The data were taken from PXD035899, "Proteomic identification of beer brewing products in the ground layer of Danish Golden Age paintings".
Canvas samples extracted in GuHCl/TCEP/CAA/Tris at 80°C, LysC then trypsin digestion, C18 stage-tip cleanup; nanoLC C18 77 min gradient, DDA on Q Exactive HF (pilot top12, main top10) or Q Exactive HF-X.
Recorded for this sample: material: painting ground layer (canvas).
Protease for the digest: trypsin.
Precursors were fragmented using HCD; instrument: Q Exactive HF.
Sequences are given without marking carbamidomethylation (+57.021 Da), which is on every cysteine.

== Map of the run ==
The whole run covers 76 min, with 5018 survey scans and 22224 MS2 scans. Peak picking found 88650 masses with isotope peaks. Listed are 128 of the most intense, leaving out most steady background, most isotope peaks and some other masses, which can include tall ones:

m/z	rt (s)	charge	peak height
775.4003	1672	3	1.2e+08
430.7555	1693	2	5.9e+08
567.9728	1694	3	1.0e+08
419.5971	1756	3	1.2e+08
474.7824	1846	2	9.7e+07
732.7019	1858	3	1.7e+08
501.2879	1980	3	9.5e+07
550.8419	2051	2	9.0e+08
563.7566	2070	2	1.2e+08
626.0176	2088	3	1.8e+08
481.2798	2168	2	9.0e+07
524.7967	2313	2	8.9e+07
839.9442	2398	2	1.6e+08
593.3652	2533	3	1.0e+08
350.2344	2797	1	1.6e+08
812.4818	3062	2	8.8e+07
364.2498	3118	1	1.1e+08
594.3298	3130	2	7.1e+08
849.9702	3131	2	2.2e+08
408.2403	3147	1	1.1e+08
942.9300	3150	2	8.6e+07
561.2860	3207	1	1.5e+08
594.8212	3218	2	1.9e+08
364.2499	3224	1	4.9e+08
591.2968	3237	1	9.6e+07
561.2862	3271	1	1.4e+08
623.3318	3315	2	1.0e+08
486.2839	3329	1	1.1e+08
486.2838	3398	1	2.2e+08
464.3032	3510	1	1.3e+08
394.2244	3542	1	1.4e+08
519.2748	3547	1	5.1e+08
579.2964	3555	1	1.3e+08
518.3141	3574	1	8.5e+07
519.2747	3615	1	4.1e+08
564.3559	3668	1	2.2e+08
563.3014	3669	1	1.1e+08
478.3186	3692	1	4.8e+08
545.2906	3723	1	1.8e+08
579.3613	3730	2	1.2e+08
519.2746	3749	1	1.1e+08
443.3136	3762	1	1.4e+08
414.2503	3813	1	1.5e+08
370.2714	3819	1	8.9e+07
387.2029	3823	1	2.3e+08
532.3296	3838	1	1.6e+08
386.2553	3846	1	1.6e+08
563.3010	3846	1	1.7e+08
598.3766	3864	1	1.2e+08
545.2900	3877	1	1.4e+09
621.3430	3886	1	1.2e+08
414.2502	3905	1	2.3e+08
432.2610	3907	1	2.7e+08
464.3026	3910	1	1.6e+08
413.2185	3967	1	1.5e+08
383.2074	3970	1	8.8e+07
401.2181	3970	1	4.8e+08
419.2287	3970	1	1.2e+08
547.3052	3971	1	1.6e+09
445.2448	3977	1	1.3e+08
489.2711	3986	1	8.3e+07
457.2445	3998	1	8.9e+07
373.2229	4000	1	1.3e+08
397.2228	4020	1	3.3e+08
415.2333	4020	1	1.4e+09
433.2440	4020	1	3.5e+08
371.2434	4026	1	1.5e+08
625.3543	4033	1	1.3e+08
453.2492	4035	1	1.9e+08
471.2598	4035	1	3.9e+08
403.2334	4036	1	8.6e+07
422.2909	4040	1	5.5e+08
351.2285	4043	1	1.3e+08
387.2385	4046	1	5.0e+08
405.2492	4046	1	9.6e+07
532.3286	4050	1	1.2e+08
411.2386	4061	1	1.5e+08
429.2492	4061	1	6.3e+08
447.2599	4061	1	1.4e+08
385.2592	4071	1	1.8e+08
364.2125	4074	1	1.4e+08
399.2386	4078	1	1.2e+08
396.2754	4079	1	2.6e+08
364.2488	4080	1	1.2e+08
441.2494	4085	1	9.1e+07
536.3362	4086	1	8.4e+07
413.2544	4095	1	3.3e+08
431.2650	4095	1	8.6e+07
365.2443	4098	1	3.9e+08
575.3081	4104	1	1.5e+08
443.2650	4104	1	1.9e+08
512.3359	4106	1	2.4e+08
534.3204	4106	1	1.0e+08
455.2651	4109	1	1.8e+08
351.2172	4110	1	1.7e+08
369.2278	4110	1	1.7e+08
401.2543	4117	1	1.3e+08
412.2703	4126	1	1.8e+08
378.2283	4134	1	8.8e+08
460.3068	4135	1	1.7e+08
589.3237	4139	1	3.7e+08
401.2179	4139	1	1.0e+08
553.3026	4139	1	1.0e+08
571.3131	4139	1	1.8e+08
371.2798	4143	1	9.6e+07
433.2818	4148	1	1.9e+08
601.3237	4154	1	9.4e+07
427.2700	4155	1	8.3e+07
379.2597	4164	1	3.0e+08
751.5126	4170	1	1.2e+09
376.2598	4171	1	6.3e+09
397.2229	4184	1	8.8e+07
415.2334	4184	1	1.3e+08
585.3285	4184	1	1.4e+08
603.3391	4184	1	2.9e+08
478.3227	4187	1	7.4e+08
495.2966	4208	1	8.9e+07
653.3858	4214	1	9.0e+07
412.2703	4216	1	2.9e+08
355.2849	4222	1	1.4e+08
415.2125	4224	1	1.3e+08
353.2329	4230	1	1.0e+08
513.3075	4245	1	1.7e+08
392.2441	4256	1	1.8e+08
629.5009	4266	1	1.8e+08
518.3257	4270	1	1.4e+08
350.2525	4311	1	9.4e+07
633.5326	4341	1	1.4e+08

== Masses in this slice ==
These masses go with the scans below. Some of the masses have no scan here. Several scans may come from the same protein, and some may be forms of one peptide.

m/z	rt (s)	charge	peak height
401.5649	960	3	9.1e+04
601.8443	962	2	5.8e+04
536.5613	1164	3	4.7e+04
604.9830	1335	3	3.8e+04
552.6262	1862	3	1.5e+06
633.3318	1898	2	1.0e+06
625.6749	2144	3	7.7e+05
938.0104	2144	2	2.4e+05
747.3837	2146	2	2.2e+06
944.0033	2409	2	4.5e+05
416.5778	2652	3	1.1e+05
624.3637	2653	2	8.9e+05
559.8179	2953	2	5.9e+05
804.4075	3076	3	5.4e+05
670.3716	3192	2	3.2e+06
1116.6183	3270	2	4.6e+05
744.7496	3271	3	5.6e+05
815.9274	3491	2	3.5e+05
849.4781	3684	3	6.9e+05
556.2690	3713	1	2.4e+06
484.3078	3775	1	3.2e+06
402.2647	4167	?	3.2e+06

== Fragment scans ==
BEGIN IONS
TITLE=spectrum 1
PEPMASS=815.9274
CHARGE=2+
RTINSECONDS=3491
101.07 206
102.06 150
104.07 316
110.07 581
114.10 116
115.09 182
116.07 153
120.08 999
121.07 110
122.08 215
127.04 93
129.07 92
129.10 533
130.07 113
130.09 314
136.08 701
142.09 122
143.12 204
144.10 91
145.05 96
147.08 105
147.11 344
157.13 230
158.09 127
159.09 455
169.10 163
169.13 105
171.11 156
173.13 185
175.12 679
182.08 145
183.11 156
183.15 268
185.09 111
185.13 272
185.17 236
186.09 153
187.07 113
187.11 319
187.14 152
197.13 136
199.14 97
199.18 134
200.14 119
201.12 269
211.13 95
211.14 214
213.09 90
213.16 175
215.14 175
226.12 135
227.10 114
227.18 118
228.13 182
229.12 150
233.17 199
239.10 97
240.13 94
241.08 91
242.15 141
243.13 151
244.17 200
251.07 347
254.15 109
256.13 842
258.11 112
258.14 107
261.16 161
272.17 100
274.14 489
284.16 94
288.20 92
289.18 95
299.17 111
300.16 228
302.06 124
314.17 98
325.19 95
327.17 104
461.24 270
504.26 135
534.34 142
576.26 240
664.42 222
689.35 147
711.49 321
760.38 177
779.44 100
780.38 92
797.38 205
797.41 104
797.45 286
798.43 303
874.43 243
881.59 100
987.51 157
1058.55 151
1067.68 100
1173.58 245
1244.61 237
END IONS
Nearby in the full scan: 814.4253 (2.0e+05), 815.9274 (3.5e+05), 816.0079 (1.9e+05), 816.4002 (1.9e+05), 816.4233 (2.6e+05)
First choice: none found

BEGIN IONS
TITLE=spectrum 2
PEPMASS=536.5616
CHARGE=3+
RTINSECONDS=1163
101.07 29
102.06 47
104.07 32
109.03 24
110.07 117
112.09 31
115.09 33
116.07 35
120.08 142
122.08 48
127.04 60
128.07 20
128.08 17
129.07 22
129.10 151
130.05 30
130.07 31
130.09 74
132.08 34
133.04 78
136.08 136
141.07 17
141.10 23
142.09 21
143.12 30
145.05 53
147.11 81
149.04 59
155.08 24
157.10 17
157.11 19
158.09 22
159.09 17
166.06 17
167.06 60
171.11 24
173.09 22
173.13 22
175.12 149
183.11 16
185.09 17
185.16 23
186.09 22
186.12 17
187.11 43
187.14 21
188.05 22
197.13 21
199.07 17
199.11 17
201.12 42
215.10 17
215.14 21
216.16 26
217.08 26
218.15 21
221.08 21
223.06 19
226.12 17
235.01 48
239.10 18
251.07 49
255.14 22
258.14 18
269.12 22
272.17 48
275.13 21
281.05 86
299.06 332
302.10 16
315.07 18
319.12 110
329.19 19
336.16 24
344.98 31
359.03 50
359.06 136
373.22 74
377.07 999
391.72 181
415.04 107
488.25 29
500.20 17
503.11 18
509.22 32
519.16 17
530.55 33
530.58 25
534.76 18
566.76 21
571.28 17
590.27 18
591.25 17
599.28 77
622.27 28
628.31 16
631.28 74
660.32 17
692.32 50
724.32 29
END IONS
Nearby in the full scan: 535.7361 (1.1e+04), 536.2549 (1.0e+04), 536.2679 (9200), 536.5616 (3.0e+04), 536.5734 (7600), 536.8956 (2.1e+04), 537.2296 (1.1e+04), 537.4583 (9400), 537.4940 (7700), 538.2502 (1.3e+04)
First choice: CWERPEDM(ox)DTPR [strong]
Protein: Endoglucanase (LOC123159534, A0A3B6SEH3, Triticum aestivum)
Annotated peaks:
m/z 102.06: immonium E
m/z 112.09: immonium R-NH3
m/z 133.04: a1
m/z 157.11: y1-H2O
m/z 158.09: y1-NH3
m/z 159.09: immonium W
m/z 175.12: y1
m/z 255.14: y2-NH3
m/z 272.17: y2
m/z 319.12: a2
m/z 373.22: y3
m/z 488.25: y4
m/z 530.55: precursor-H2O³⁺
m/z 534.76: y9-CH4SO²⁺
m/z 566.76: y9²⁺
m/z 571.28: y5-CH4SO
m/z 599.28: y10-CH4SO²⁺
m/z 622.27: y10-H2O²⁺
m/z 631.28: y10²⁺
m/z 692.32: y11-CH4SO²⁺
m/z 724.32: y11²⁺

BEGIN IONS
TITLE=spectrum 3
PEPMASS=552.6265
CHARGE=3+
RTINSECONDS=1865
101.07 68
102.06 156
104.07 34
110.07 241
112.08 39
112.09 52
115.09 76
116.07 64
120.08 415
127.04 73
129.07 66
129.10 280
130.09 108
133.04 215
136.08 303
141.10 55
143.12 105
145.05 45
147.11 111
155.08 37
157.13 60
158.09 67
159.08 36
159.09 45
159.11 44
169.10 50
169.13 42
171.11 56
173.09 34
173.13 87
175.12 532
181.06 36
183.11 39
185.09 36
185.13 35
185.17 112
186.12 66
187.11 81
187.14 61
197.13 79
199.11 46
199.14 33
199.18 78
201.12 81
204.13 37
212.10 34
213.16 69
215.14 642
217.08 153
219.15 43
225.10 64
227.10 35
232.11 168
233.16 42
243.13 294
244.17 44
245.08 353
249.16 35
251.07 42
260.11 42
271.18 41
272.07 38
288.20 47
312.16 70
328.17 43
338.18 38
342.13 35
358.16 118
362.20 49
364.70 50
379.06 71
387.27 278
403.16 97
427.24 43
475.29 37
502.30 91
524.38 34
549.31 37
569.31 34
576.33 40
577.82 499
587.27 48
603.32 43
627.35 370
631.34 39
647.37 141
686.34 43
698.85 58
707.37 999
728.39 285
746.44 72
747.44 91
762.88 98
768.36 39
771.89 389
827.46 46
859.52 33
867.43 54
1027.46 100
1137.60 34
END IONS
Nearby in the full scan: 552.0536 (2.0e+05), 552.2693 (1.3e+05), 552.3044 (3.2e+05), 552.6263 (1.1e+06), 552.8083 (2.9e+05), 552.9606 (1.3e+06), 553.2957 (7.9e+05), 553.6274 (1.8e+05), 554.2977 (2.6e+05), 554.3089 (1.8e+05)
First choice: LECVGNRVPEDVLR [very strong]
Protein: Alpha-amylase inhibitor BDAI-1 (IAD1, P13691, Hordeum vulgare)
Annotated peaks:
m/z 102.06: immonium E
m/z 112.09: immonium R-NH3
m/z 133.04: immonium C(cam)
m/z 158.09: y1-NH3
m/z 169.13: int. VP-CO
m/z 175.12: y1
m/z 185.17: int. VL-CO
m/z 197.13: int. VP
m/z 199.11: int. PE-CO
m/z 213.16: int. VL
m/z 215.14: a2
m/z 217.08: int. ED-CO
m/z 227.10: int. PE
m/z 232.11: int. CV-CO
m/z 243.13: b2
m/z 245.08: int. ED
m/z 260.11: int. CV
m/z 271.18: y2-NH3
m/z 288.20: y2
m/z 328.17: int. GNR
m/z 342.13: int. PED
m/z 364.70: y6²⁺
m/z 387.27: y3
m/z 403.16: b3
m/z 427.24: int. VGNR
m/z 502.30: y4
m/z 549.31: y9²⁺
m/z 569.31: y10-NH3²⁺
m/z 577.82: y10²⁺
m/z 627.35: y11²⁺
m/z 631.34: y5
m/z 698.85: y12-NH3²⁺
m/z 707.37: y12²⁺
m/z 728.39: y6
m/z 762.88: y13-H2O²⁺
m/z 771.89: y13²⁺
m/z 827.46: y7
m/z 1137.60: y10-NH3

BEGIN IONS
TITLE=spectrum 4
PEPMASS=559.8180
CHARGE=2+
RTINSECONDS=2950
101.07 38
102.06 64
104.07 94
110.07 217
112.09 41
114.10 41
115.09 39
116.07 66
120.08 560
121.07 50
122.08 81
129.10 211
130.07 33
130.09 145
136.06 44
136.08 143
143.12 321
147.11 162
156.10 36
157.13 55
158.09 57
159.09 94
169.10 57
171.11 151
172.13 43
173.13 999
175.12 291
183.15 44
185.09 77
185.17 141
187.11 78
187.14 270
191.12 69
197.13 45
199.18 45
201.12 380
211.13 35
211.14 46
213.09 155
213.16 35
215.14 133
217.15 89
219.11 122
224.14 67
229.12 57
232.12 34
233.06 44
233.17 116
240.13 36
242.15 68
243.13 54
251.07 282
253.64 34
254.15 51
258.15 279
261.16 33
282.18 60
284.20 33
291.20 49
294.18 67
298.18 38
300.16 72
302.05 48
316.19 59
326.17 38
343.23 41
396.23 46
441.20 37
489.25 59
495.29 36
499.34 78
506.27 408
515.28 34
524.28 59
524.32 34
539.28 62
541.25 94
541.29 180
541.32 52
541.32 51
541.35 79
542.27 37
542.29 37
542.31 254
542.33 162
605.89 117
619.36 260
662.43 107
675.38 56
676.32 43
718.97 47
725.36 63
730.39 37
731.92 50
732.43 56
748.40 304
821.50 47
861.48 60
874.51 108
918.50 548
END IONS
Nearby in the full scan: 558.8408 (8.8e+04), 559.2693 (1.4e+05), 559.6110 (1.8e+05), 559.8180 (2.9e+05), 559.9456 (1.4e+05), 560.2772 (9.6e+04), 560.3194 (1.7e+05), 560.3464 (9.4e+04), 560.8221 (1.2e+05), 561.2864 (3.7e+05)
First choice: SLGLQ(deam)LPFSR [very strong]
Protein: Serpin domain-containing protein (LOC100415825, A0A3B6TLW2, Triticum aestivum)
Annotated peaks:
m/z 112.09: immonium R-NH3
m/z 120.08: immonium F
m/z 158.09: y1-NH3
m/z 173.13: a2
m/z 175.12: y1
m/z 201.12: b2
m/z 240.13: b3-H2O
m/z 258.15: b3
m/z 284.20: int. LGL
m/z 300.16: int. GLQ(deam)
m/z 489.25: y4-NH3
m/z 506.27: y4
m/z 619.36: y5
m/z 730.39: y6-H2O
m/z 748.40: y6
m/z 861.48: y7
m/z 918.50: y8

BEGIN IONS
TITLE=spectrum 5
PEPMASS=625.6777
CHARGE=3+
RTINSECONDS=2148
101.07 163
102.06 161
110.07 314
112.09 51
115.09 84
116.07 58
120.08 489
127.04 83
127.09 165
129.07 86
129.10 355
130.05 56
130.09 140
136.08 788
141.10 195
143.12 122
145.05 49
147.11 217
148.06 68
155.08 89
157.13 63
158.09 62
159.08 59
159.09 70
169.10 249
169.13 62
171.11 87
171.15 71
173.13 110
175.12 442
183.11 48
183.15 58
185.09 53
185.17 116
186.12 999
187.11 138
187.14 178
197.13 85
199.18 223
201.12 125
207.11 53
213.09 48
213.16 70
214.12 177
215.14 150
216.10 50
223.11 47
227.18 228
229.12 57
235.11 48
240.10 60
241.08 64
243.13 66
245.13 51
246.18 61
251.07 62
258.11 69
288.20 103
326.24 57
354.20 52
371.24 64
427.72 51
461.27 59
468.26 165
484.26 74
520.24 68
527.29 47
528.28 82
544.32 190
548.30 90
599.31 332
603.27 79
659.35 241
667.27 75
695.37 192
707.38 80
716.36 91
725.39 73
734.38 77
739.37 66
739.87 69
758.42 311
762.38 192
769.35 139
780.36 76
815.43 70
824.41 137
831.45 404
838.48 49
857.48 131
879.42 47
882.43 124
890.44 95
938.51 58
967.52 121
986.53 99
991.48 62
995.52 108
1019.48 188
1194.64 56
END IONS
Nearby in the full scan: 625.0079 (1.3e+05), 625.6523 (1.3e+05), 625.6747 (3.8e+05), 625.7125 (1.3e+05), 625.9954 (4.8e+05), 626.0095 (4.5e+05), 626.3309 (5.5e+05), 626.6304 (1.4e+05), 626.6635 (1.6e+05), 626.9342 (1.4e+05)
First choice: NVPVRDGVTIEFSTNVK [very strong]
Protein: Large ribosomal subunit protein uL6A (RPL9A, P05738, Saccharomyces cerevisiae) (or a close relative)
Annotated peaks:
m/z 102.06: immonium E
m/z 112.09: immonium R-NH3
m/z 120.08: immonium F
m/z 129.10: y1-H2O
m/z 130.09: y1-NH3
m/z 147.11: y1
m/z 186.12: a2
m/z 214.12: b2
m/z 246.18: y2
m/z 461.27: y4
m/z 468.26: int. PVRD
m/z 548.30: y5
m/z 695.37: y6
m/z 824.41: y7
m/z 831.45: y15²⁺
m/z 938.51: b9
m/z 1194.64: y11

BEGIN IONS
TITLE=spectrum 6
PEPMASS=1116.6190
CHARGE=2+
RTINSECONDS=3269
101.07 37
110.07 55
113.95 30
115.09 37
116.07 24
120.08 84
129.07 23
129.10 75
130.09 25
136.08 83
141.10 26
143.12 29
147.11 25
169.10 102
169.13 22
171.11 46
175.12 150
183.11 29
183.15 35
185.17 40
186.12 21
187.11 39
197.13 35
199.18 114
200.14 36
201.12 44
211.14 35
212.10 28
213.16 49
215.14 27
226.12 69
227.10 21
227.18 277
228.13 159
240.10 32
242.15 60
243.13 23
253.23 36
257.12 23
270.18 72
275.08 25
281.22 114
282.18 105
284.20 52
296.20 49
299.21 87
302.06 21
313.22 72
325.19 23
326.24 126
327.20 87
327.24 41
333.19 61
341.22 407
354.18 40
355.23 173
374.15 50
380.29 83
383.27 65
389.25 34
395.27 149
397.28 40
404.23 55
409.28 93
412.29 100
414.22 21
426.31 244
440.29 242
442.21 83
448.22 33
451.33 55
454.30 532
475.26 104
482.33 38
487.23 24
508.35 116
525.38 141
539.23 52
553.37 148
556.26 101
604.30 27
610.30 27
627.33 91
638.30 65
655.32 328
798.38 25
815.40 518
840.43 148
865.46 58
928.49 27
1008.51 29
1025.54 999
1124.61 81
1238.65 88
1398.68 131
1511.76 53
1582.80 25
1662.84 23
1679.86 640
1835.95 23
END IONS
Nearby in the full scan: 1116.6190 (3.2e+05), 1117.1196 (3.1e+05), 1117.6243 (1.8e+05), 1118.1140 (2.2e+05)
First choice: LLVAGVPALCNVPIPNEAAGTR [very strong]
Protein: Alpha-amylase inhibitor BDAI-1 (IAD1, P13691, Hordeum vulgare)
Annotated peaks:
m/z 101.07: int. AG-CO
m/z 129.07: int. AG
m/z 141.10: int. PA-CO
m/z 143.12: int. VA-CO
m/z 169.10: int. PA
m/z 169.13: int. VP-CO
m/z 171.11: int. VA
m/z 175.12: y1
m/z 183.15: int. PI-CO
m/z 185.17: int. LV-CO
m/z 197.13: int. VP
m/z 199.18: a2
m/z 211.14: int. PI
m/z 212.10: int. PN
m/z 213.16: int. LV
m/z 227.18: b2
m/z 228.13: int. VAG
m/z 275.08: int. CN
m/z 282.18: int. PAL
m/z 284.20: int. LVA
m/z 325.19: int. IPN
m/z 326.24: b3
m/z 327.20: int. VAGV
m/z 333.19: y3
m/z 341.22: int. LVAG
m/z 374.15: int. CNV
m/z 397.28: b4
m/z 404.23: y4
m/z 426.31: a5
m/z 442.21: int. PALC
m/z 454.30: b5
m/z 475.26: y5
m/z 487.23: int. LCNV
m/z 525.38: a6
m/z 553.37: b6
m/z 556.26: int. PALCN
m/z 604.30: y6
m/z 655.32: int. PALCNV
m/z 798.38: y8-NH3
m/z 815.40: y8
m/z 840.43: y16²⁺
m/z 928.49: y9
m/z 1008.51: y10-NH3
m/z 1025.54: y10
m/z 1124.61: y11
m/z 1238.65: y12
m/z 1398.68: y13
m/z 1511.76: y14
m/z 1582.80: y15
m/z 1662.84: y16-NH3
m/z 1679.86: y16
m/z 1835.95: y18

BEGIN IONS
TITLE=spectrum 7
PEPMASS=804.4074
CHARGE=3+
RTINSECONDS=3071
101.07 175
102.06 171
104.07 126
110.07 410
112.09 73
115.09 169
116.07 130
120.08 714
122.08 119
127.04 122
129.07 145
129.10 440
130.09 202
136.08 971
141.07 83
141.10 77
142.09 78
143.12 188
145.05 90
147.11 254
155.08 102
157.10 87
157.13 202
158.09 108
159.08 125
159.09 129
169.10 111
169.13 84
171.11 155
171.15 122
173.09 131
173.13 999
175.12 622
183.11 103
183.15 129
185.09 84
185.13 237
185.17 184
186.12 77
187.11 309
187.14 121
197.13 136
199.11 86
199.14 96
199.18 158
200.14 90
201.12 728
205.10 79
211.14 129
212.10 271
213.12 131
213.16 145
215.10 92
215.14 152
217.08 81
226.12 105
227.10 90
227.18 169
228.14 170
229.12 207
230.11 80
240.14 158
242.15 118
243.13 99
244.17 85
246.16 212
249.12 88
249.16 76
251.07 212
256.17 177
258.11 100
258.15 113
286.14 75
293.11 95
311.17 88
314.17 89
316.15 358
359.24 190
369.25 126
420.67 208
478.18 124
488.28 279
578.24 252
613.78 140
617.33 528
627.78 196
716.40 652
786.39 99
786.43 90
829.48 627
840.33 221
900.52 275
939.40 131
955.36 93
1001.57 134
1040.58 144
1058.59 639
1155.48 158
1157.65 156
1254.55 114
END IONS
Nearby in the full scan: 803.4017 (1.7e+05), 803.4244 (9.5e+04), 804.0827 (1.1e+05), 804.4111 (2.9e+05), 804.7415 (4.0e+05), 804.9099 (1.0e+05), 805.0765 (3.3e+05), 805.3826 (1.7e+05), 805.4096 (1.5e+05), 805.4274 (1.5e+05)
First choice: SLDPNGHM(ox)ATDVVGTALVEELAR [strong]; else SLDP(ox)NGHMATDVVGTALVEELAR [very weak]
These differ only in where the modification sits.
Protein: Vacuolar aminopeptidase 1 (APE1, P14904, Saccharomyces cerevisiae)
Annotated peaks (best match):
m/z 102.06: immonium E
m/z 110.07: immonium H
m/z 112.09: immonium R-NH3
m/z 129.10: int. VG-CO
m/z 141.07: int. GT-H2O
m/z 155.08: int. AT-H2O
m/z 157.10: int. VG
m/z 157.13: int. AL-CO
m/z 158.09: y1-NH3
m/z 159.08: int. GT
m/z 171.15: int. VV-CO
m/z 173.09: int. AT
m/z 173.13: a2
m/z 175.12: y1
m/z 183.11: b2-H2O
m/z 185.13: int. AL
m/z 185.17: int. LV-CO
m/z 187.11: int. DV-CO
m/z 199.14: int. VV
m/z 201.12: b2
m/z 212.10: int. PN
m/z 213.16: int. LV
m/z 215.10: int. DV
m/z 215.14: int. EL-CO
m/z 217.08: int. TD
m/z 229.12: int. LD
m/z 230.11: int. GTA
m/z 240.14: int. VGT-H2O
m/z 243.13: int. EL
m/z 246.16: y2
m/z 256.17: int. VVG
m/z 258.15: int. VGT
m/z 314.17: int. DVV
m/z 316.15: b3
m/z 359.24: y3
m/z 488.28: y4
m/z 578.24: b11²⁺
m/z 617.33: y5
m/z 627.78: b12²⁺
m/z 716.40: y6
m/z 829.48: y7
m/z 900.52: y8
m/z 939.40: b9
m/z 1001.57: y9
m/z 1040.58: y10-H2O
m/z 1058.59: y10
m/z 1155.48: b11
m/z 1157.65: y11
m/z 1254.55: b12

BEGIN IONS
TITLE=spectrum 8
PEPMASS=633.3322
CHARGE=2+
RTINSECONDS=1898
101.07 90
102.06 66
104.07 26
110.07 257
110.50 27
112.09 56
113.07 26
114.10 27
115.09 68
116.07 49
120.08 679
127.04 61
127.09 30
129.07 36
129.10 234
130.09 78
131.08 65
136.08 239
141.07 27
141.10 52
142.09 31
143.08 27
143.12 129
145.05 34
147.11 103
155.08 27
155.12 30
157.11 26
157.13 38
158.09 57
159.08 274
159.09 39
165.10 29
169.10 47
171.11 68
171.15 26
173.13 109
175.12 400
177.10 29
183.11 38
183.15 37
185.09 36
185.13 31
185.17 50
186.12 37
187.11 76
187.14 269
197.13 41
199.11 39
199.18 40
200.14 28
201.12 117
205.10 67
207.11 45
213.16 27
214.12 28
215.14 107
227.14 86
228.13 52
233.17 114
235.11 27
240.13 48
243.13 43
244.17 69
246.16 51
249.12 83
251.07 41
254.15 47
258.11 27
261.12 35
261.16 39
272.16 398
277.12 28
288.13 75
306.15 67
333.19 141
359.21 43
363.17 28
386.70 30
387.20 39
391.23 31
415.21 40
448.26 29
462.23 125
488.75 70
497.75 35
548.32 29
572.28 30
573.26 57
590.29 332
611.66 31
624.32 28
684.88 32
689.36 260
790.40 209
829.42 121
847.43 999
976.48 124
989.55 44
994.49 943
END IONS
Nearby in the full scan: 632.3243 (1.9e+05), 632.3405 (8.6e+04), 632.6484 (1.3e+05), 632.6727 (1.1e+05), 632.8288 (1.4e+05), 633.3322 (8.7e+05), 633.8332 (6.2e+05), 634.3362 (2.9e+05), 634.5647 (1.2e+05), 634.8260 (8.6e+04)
First choice: TGIFGTVQESAR [very strong]
Protein: Uncharacterized protein (CFC21_041099, A0A9R1FIY2, Triticum aestivum)
Annotated peaks:
m/z 101.07: immonium Q
m/z 102.06: immonium E
m/z 112.09: immonium R-NH3
m/z 120.08: immonium F
m/z 131.08: a2
m/z 141.07: b2-H2O
m/z 143.12: int. GI-CO
m/z 157.11: y1-H2O
m/z 158.09: y1-NH3
m/z 159.08: b2
m/z 171.11: int. GI
m/z 173.13: int. TV-CO
m/z 175.12: y1
m/z 177.10: int. FG-CO
m/z 183.11: int. TV-H2O
m/z 200.14: int. VQ-CO
m/z 201.12: int. TV
m/z 205.10: int. FG
m/z 228.13: int. VQ
m/z 233.17: int. IF-CO
m/z 244.17: a3
m/z 246.16: y2
m/z 254.15: b3-H2O
m/z 258.11: int. QE
m/z 261.16: int. IF
m/z 272.16: b3
m/z 288.13: int. FGT-H2O
m/z 306.15: int. FGT
m/z 333.19: y3
m/z 386.70: y7-H2O²⁺
m/z 415.21: y8-H2O²⁺
m/z 462.23: y4
m/z 488.75: y9-H2O²⁺
m/z 497.75: y9²⁺
m/z 572.28: y5-H2O
m/z 573.26: y5-NH3
m/z 590.29: y5
m/z 624.32: precursor-H2O²⁺
m/z 689.36: y6
m/z 790.40: y7
m/z 829.42: y8-H2O
m/z 847.43: y8
m/z 976.48: y9-H2O
m/z 994.49: y9

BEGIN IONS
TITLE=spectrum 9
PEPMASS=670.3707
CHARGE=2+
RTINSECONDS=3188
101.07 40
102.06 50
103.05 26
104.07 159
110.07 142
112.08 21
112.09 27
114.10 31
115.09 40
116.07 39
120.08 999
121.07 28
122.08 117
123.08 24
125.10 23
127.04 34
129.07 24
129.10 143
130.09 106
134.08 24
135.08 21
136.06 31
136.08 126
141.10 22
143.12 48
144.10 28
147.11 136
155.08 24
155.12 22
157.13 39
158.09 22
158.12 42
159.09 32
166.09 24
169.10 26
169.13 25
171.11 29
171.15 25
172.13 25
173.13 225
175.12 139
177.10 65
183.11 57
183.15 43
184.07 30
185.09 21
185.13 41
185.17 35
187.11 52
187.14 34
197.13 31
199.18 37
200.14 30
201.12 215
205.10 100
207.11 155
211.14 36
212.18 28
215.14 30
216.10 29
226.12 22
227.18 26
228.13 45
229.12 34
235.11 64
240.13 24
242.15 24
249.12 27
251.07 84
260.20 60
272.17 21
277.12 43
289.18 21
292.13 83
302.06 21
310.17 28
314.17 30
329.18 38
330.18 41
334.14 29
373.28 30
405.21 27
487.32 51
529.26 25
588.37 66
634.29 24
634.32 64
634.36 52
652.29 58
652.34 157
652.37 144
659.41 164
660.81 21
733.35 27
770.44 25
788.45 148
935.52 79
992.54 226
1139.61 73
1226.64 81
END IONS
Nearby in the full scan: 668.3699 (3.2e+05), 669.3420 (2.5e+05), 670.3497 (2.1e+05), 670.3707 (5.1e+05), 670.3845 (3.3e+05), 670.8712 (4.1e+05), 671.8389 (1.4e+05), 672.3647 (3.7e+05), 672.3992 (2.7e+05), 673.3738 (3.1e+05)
First choice: ISFGFEATNLLK [very strong]
Protein: Serpin domain-containing protein (LOC100415825, A0A3B6TLW2, Triticum aestivum)
Annotated peaks:
m/z 102.06: immonium E
m/z 120.08: immonium F
m/z 129.10: y1-H2O
m/z 130.09: y1-NH3
m/z 147.11: y1
m/z 173.13: a2
m/z 177.10: int. FG-CO
m/z 183.11: b2-H2O
m/z 199.18: int. LL-CO
m/z 200.14: int. NL-CO
m/z 201.12: b2
m/z 205.10: int. FG
m/z 207.11: int. SF-CO
m/z 216.10: int. TN
m/z 227.18: int. LL
m/z 228.13: int. NL
m/z 235.11: int. SF
m/z 249.12: int. FE-CO
m/z 260.20: y2
m/z 277.12: int. FE
m/z 292.13: int. SFG
m/z 329.18: int. TNL
m/z 330.18: b3-H2O
m/z 334.14: int. GFE
m/z 373.28: y3
m/z 405.21: b4
m/z 487.32: y4
m/z 588.37: y5
m/z 659.41: y6
m/z 770.44: y7-H2O
m/z 788.45: y7
m/z 935.52: y8
m/z 992.54: y9
m/z 1139.61: y10
m/z 1226.64: y11

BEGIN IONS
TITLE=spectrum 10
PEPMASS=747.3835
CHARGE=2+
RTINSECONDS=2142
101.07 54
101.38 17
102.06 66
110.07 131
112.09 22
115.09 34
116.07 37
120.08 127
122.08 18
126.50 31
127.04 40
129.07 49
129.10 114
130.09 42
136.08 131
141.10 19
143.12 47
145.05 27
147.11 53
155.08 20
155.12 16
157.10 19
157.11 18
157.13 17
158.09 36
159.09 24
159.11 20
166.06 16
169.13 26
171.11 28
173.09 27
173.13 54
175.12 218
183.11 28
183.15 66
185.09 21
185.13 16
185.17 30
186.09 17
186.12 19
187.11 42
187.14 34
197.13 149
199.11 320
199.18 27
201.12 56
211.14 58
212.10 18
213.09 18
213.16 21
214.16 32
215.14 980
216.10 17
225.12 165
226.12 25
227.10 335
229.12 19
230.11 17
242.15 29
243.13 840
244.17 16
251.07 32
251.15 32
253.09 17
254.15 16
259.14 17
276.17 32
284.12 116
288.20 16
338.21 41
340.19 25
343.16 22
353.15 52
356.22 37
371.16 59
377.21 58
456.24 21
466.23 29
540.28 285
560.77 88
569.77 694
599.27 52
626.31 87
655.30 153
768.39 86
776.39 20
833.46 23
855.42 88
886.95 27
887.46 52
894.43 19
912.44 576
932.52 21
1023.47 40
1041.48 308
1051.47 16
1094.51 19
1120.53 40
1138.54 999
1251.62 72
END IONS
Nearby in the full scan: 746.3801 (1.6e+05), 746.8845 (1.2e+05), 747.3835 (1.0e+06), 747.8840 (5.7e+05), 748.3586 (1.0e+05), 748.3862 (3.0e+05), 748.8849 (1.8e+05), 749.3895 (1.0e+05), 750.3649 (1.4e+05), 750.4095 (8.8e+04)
First choice: EILPEGSIDYTTR [very strong]
Protein: Serpin domain-containing protein (LOC100415825, A0A3B6TLW2, Triticum aestivum)
Annotated peaks:
m/z 102.06: a1
m/z 112.09: immonium R-NH3
m/z 136.08: immonium Y
m/z 157.11: y1-H2O
m/z 158.09: y1-NH3
m/z 173.13: int. SI-CO
m/z 175.12: y1
m/z 183.11: int. SI-H2O
m/z 183.15: int. LP-CO
m/z 199.11: int. PE-CO
m/z 201.12: int. SI
m/z 211.14: int. LP
m/z 215.14: a2
m/z 225.12: b2-H2O
m/z 227.10: int. PE
m/z 229.12: int. ID
m/z 243.13: b2
m/z 259.14: y2-NH3
m/z 276.17: y2
m/z 284.12: int. PEG
m/z 338.21: b3-H2O
m/z 340.19: int. LPE
m/z 356.22: b3
m/z 371.16: int. PEGS
m/z 377.21: y3
m/z 540.28: y4
m/z 560.77: y10-H2O²⁺
m/z 569.77: y10²⁺
m/z 599.27: int. PEGSID
m/z 626.31: y11²⁺
m/z 655.30: y5
m/z 768.39: y6
m/z 855.42: y7
m/z 894.43: y8-H2O
m/z 912.44: y8
m/z 1023.47: y9-H2O
m/z 1041.48: y9
m/z 1120.53: y10-H2O
m/z 1138.54: y10
m/z 1251.62: y11

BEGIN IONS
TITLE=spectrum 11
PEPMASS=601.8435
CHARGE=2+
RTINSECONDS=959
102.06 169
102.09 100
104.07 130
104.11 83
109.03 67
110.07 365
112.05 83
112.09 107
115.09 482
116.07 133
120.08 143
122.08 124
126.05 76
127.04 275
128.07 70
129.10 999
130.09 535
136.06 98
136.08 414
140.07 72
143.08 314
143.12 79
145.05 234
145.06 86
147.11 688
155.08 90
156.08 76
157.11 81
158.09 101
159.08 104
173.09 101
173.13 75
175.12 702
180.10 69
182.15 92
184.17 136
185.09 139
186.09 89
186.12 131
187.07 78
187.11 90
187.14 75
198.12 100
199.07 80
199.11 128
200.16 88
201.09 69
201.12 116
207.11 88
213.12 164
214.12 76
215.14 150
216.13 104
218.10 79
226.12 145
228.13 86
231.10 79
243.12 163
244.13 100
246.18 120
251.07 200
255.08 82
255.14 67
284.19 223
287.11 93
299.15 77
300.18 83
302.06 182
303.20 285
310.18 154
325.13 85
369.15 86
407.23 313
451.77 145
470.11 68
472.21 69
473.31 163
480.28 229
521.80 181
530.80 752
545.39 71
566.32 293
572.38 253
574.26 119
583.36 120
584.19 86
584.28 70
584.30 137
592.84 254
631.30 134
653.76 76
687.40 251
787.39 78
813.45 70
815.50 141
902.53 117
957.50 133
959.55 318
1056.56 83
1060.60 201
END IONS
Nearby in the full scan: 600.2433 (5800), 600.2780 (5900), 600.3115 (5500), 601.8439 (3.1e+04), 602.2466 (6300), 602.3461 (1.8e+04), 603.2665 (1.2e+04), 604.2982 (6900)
First choice: AATGSKDVGLGVK [very strong]
Protein: Vacuolar aminopeptidase 1 (APE1, P14904, Saccharomyces cerevisiae)
Annotated peaks:
m/z 115.09: a2
m/z 129.10: y1-H2O
m/z 130.09: y1-NH3
m/z 143.08: b2
m/z 147.11: y1
m/z 216.13: a3
m/z 226.12: b3-H2O
m/z 228.13: int. GLG
m/z 244.13: b3
m/z 246.18: y2
m/z 303.20: y3
m/z 451.77: y9²⁺
m/z 473.31: y5
m/z 480.28: y10²⁺
m/z 521.80: y11-H2O²⁺
m/z 530.80: y11²⁺
m/z 566.32: y12²⁺
m/z 572.38: y6
m/z 592.84: precursor-H2O²⁺
m/z 631.30: b7
m/z 687.40: y7
m/z 787.39: b9
m/z 815.50: y8
m/z 902.53: y9
m/z 957.50: b11
m/z 959.55: y10
m/z 1056.56: b12
m/z 1060.60: y11

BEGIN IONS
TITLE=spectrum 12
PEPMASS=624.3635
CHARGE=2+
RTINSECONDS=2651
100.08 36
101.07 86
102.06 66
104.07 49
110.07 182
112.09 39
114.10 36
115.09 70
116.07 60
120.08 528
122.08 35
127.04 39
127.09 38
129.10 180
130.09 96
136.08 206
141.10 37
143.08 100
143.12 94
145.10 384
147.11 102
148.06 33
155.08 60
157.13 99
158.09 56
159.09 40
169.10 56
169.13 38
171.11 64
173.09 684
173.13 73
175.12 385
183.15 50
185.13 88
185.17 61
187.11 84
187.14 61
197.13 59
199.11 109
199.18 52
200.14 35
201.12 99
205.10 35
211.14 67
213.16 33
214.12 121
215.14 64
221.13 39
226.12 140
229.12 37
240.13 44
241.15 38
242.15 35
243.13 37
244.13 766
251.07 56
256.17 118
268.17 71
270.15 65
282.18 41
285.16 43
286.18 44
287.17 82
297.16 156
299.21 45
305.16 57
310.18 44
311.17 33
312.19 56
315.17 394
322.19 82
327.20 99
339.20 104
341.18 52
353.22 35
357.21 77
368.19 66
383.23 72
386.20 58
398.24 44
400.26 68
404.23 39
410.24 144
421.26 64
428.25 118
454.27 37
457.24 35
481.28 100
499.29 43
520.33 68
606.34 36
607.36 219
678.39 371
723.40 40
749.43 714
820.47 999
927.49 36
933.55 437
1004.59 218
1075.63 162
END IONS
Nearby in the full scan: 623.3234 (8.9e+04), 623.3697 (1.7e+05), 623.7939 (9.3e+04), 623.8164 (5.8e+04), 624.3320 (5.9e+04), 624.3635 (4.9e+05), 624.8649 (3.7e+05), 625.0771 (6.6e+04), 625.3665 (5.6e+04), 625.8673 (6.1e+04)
First choice: TAAALAAGSIVFR [very strong]
Protein: Endoglucanase (LOC123159534, A0A3B6SEH3, Triticum aestivum)
Annotated peaks:
m/z 112.09: immonium R-NH3
m/z 115.09: int. AA-CO
m/z 120.08: immonium F
m/z 143.08: int. AA
m/z 145.10: a2
m/z 155.08: b2-H2O
m/z 157.13: int. AL-CO
m/z 158.09: y1-NH3
m/z 173.09: b2
m/z 173.13: int. SI-CO
m/z 175.12: y1
m/z 185.13: int. AL
m/z 185.17: int. IV-CO
m/z 201.12: int. SI
m/z 213.16: int. IV
m/z 214.12: int. AAA
m/z 226.12: b3-H2O
m/z 244.13: b3
m/z 256.17: int. AAL
m/z 287.17: a4
m/z 297.16: b4-H2O
m/z 305.16: y2-NH3
m/z 315.17: b4
m/z 322.19: y2
m/z 327.20: int. AAAL
m/z 357.21: int. GSIV
m/z 400.26: a5
m/z 404.23: y3-NH3
m/z 410.24: b5-H2O
m/z 421.26: y3
m/z 428.25: b5
m/z 481.28: b6-H2O
m/z 499.29: b6
m/z 678.39: y6
m/z 749.43: y7
m/z 820.47: y8
m/z 933.55: y9
m/z 1004.59: y10
m/z 1075.63: y11

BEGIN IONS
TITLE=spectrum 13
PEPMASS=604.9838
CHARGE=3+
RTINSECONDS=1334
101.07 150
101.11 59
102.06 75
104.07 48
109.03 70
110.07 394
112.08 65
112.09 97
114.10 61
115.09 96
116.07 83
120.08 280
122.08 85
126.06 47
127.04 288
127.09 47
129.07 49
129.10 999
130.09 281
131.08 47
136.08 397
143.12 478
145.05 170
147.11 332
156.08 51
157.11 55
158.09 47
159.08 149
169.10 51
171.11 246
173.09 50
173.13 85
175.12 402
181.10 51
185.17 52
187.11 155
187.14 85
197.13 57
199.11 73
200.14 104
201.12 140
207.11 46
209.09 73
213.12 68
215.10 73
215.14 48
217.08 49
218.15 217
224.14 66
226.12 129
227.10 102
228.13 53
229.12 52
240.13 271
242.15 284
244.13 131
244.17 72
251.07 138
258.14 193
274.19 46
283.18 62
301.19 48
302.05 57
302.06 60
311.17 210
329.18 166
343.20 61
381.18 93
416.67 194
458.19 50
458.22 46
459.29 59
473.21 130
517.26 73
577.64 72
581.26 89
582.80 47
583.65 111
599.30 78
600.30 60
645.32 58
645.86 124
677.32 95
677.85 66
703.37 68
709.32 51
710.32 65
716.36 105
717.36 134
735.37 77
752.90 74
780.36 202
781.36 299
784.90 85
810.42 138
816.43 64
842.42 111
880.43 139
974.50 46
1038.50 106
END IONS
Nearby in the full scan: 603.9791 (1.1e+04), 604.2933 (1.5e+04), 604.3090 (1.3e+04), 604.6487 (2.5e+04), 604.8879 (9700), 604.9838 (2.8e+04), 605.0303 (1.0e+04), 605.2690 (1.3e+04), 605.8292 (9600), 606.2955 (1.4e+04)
First choice: KDVDAAYM(ox)SKVELQAK isolated at M+1 [very strong]
Protein: Keratin, type II cytoskeletal 73 (KRT73, A7YWK3, Bos taurus) (or a close relative)
Annotated peaks:
m/z 101.07: immonium Q
m/z 101.11: a1
m/z 102.06: immonium E
m/z 129.10: y1-H2O
m/z 130.09: y1-NH3
m/z 136.08: immonium Y
m/z 147.11: y1
m/z 200.14: y2-H2O
m/z 201.12: y2-NH3
m/z 218.15: y2
m/z 226.12: b2-H2O
m/z 227.10: b2-NH3
m/z 244.13: b2
m/z 329.18: y3-NH3
m/z 343.20: b3
m/z 458.22: b4
m/z 459.29: y4
m/z 600.30: b6
m/z 645.86: y12-CH4SO²⁺
m/z 677.32: b12²⁺
m/z 677.85: y12²⁺
m/z 703.37: y13-CH4SO²⁺
m/z 735.37: y13²⁺
m/z 752.90: y14-CH4SO²⁺
m/z 784.90: y14²⁺
m/z 810.42: y15-CH4SO²⁺
m/z 842.42: y15²⁺

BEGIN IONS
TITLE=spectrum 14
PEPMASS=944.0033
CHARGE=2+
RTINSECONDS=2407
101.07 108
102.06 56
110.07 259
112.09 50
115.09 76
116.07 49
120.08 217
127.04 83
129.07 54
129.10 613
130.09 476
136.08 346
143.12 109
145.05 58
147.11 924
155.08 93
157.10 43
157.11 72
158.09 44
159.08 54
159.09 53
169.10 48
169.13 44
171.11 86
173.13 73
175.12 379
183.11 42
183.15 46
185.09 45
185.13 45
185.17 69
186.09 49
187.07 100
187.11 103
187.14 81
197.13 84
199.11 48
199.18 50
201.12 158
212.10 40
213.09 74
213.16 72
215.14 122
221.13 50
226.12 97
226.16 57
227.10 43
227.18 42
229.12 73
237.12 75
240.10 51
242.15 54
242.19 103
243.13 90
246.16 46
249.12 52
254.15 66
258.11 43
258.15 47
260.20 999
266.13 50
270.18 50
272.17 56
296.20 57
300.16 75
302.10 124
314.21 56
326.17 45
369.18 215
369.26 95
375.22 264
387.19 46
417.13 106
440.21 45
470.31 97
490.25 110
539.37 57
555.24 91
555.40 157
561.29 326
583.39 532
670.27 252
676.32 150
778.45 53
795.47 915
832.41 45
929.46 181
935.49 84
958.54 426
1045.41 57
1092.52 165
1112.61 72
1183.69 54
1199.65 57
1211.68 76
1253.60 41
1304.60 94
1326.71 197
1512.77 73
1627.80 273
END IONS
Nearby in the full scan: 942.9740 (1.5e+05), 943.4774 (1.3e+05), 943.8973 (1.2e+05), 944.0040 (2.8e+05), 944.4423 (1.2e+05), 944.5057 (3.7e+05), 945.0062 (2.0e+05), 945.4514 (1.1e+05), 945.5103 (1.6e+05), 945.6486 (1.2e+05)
First choice: unknown

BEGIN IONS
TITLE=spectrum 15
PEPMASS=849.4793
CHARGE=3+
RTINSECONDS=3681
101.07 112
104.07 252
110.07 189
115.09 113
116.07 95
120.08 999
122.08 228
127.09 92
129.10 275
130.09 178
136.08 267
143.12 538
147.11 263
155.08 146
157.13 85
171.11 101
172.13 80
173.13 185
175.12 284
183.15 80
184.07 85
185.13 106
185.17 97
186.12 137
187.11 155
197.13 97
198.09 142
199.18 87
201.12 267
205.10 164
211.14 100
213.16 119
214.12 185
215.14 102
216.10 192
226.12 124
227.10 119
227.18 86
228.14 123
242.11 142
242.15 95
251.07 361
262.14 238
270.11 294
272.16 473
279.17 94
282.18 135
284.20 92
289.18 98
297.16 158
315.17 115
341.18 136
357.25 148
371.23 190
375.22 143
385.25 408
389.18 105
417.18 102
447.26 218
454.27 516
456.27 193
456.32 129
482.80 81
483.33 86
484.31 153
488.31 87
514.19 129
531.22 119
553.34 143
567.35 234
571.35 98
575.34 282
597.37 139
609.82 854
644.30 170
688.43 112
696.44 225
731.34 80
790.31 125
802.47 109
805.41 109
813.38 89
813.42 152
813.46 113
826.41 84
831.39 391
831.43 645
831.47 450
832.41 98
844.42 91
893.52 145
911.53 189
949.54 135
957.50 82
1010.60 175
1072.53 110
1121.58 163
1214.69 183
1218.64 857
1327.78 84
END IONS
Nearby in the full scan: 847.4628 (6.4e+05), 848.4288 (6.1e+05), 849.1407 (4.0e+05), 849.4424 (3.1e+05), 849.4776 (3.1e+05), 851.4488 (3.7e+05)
First choice: LKQVNVNTIFGLPGDFNLSLLDK isolated at M+1 [very strong]
Protein: Pyruvate decarboxylase isozyme 3 (PDC6, P26263, Saccharomyces cerevisiae)
Annotated peaks:
m/z 101.07: immonium Q
m/z 120.08: immonium F
m/z 129.10: y1-H2O
m/z 130.09: y1-NH3
m/z 147.11: y1
m/z 262.14: y2
m/z 270.11: int. PGD
m/z 279.17: y5-H2O²⁺
m/z 297.16: int. VNT-H2O
m/z 315.17: int. VNT
m/z 375.22: y3
m/z 417.18: int. PGDF
m/z 488.31: y4
m/z 531.22: int. PGDFN
m/z 575.34: y5
m/z 609.82: y11²⁺
m/z 644.30: int. PGDFNL
m/z 688.43: y6
m/z 802.47: y7
m/z 949.54: y8
m/z 1010.60: b9
m/z 1121.58: y10
m/z 1214.69: b11
m/z 1218.64: y11
m/z 1327.78: b12

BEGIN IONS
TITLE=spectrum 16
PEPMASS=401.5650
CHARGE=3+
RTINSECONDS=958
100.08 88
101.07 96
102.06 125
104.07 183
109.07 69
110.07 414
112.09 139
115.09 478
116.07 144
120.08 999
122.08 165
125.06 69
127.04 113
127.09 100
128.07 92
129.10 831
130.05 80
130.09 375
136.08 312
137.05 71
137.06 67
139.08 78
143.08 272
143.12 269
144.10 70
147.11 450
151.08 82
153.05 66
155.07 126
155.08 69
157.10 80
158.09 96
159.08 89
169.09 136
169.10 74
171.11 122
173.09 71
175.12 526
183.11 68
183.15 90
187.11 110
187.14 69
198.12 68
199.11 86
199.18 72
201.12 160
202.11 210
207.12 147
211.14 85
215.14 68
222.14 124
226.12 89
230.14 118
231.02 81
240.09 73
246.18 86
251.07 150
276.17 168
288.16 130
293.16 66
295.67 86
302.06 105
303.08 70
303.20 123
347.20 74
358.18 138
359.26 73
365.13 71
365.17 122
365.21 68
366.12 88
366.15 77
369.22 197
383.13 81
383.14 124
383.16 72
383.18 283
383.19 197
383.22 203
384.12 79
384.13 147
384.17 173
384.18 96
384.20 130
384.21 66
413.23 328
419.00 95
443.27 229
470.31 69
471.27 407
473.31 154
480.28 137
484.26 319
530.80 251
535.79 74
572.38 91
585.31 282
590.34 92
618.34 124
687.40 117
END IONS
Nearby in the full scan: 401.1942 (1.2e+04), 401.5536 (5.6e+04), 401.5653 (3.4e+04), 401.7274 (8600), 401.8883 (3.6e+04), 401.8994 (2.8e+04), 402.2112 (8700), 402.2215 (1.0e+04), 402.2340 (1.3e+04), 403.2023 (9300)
The same neutral mass as scan 11, at another charge and at about the same time. Shared peaks include scan 11's y1, y2, y3, y5, y6, y7, y10²⁺ and y11²⁺.
First choice: AATGSKDVGLGVK [very strong]
Protein: Vacuolar aminopeptidase 1 (APE1, P14904, Saccharomyces cerevisiae)
Annotated peaks:
m/z 115.09: a2
m/z 129.10: y1-H2O
m/z 130.09: y1-NH3
m/z 143.08: b2
m/z 147.11: y1
m/z 226.12: b3-H2O
m/z 246.18: y2
m/z 303.20: y3
m/z 473.31: y5
m/z 480.28: y10²⁺
m/z 530.80: y11²⁺
m/z 572.38: y6
m/z 687.40: y7

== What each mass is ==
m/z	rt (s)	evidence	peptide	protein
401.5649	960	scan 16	AATGSKDVGLGVK	APE1
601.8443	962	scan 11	AATGSKDVGLGVK	APE1
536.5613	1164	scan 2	CWERPEDM(ox)DTPR	Endoglucanase (A0A3B6SEH3)
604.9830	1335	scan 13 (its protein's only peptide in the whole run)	KDVDAAYM(ox)SKVELQAK isolated at M+1	KRT73 (or a close relative) (rests on one peptide)
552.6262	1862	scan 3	LECVGNRVPEDVLR	IAD1
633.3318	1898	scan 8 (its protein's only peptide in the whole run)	TGIFGTVQESAR	Uncharacterized protein (A0A9R1FIY2) (rests on one peptide)
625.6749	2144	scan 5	NVPVRDGVTIEFSTNVK	RPL9A (or a close relative)
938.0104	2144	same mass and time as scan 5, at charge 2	NVPVRDGVTIEFSTNVK	RPL9A (or a close relative)
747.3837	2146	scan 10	EILPEGSIDYTTR	Serpin domain-containing protein (A0A3B6TLW2)
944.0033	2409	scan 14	unassigned	-
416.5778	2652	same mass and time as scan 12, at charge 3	TAAALAAGSIVFR	Endoglucanase (A0A3B6SEH3)
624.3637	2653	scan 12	TAAALAAGSIVFR	Endoglucanase (A0A3B6SEH3)
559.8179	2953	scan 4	SLGLQ(deam)LPFSR	Serpin domain-containing protein (A0A3B6TLW2)
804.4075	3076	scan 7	SLDPNGHM(ox)ATDVVGTALVEELAR (site uncertain)	APE1
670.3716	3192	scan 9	ISFGFEATNLLK	Serpin domain-containing protein (A0A3B6TLW2)
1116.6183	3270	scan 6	LLVAGVPALCNVPIPNEAAGTR	IAD1
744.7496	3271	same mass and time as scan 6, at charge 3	LLVAGVPALCNVPIPNEAAGTR	IAD1
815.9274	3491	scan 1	unassigned	-
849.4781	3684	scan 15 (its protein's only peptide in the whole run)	LKQVNVNTIFGLPGDFNLSLLDK isolated at M+1	PDC6 (rests on one peptide)
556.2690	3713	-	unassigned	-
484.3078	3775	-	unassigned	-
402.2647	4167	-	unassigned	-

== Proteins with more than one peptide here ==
- Scans 2 and 12: 2 peptides of Endoglucanase (LOC123159534, A0A3B6SEH3, Triticum aestivum). These scans cover residues 176-187 and 205-217 of its 528 residues.
- Scans 3 and 6: 2 peptides of Alpha-amylase inhibitor BDAI-1 (IAD1, P13691, Hordeum vulgare). These scans cover residues 57-70 and 120-141 of its 152 residues.
- Scans 4, 9 and 10: 3 peptides of Serpin domain-containing protein (LOC100415825, A0A3B6TLW2, Triticum aestivum). These scans cover residues 162-174 and 292-313 of its 397 residues.
- Scans 7, 11 and 16: 2 peptides of Vacuolar aminopeptidase 1 (APE1, P14904, Saccharomyces cerevisiae). These scans cover residues 413-435 and 483-495 of its 514 residues.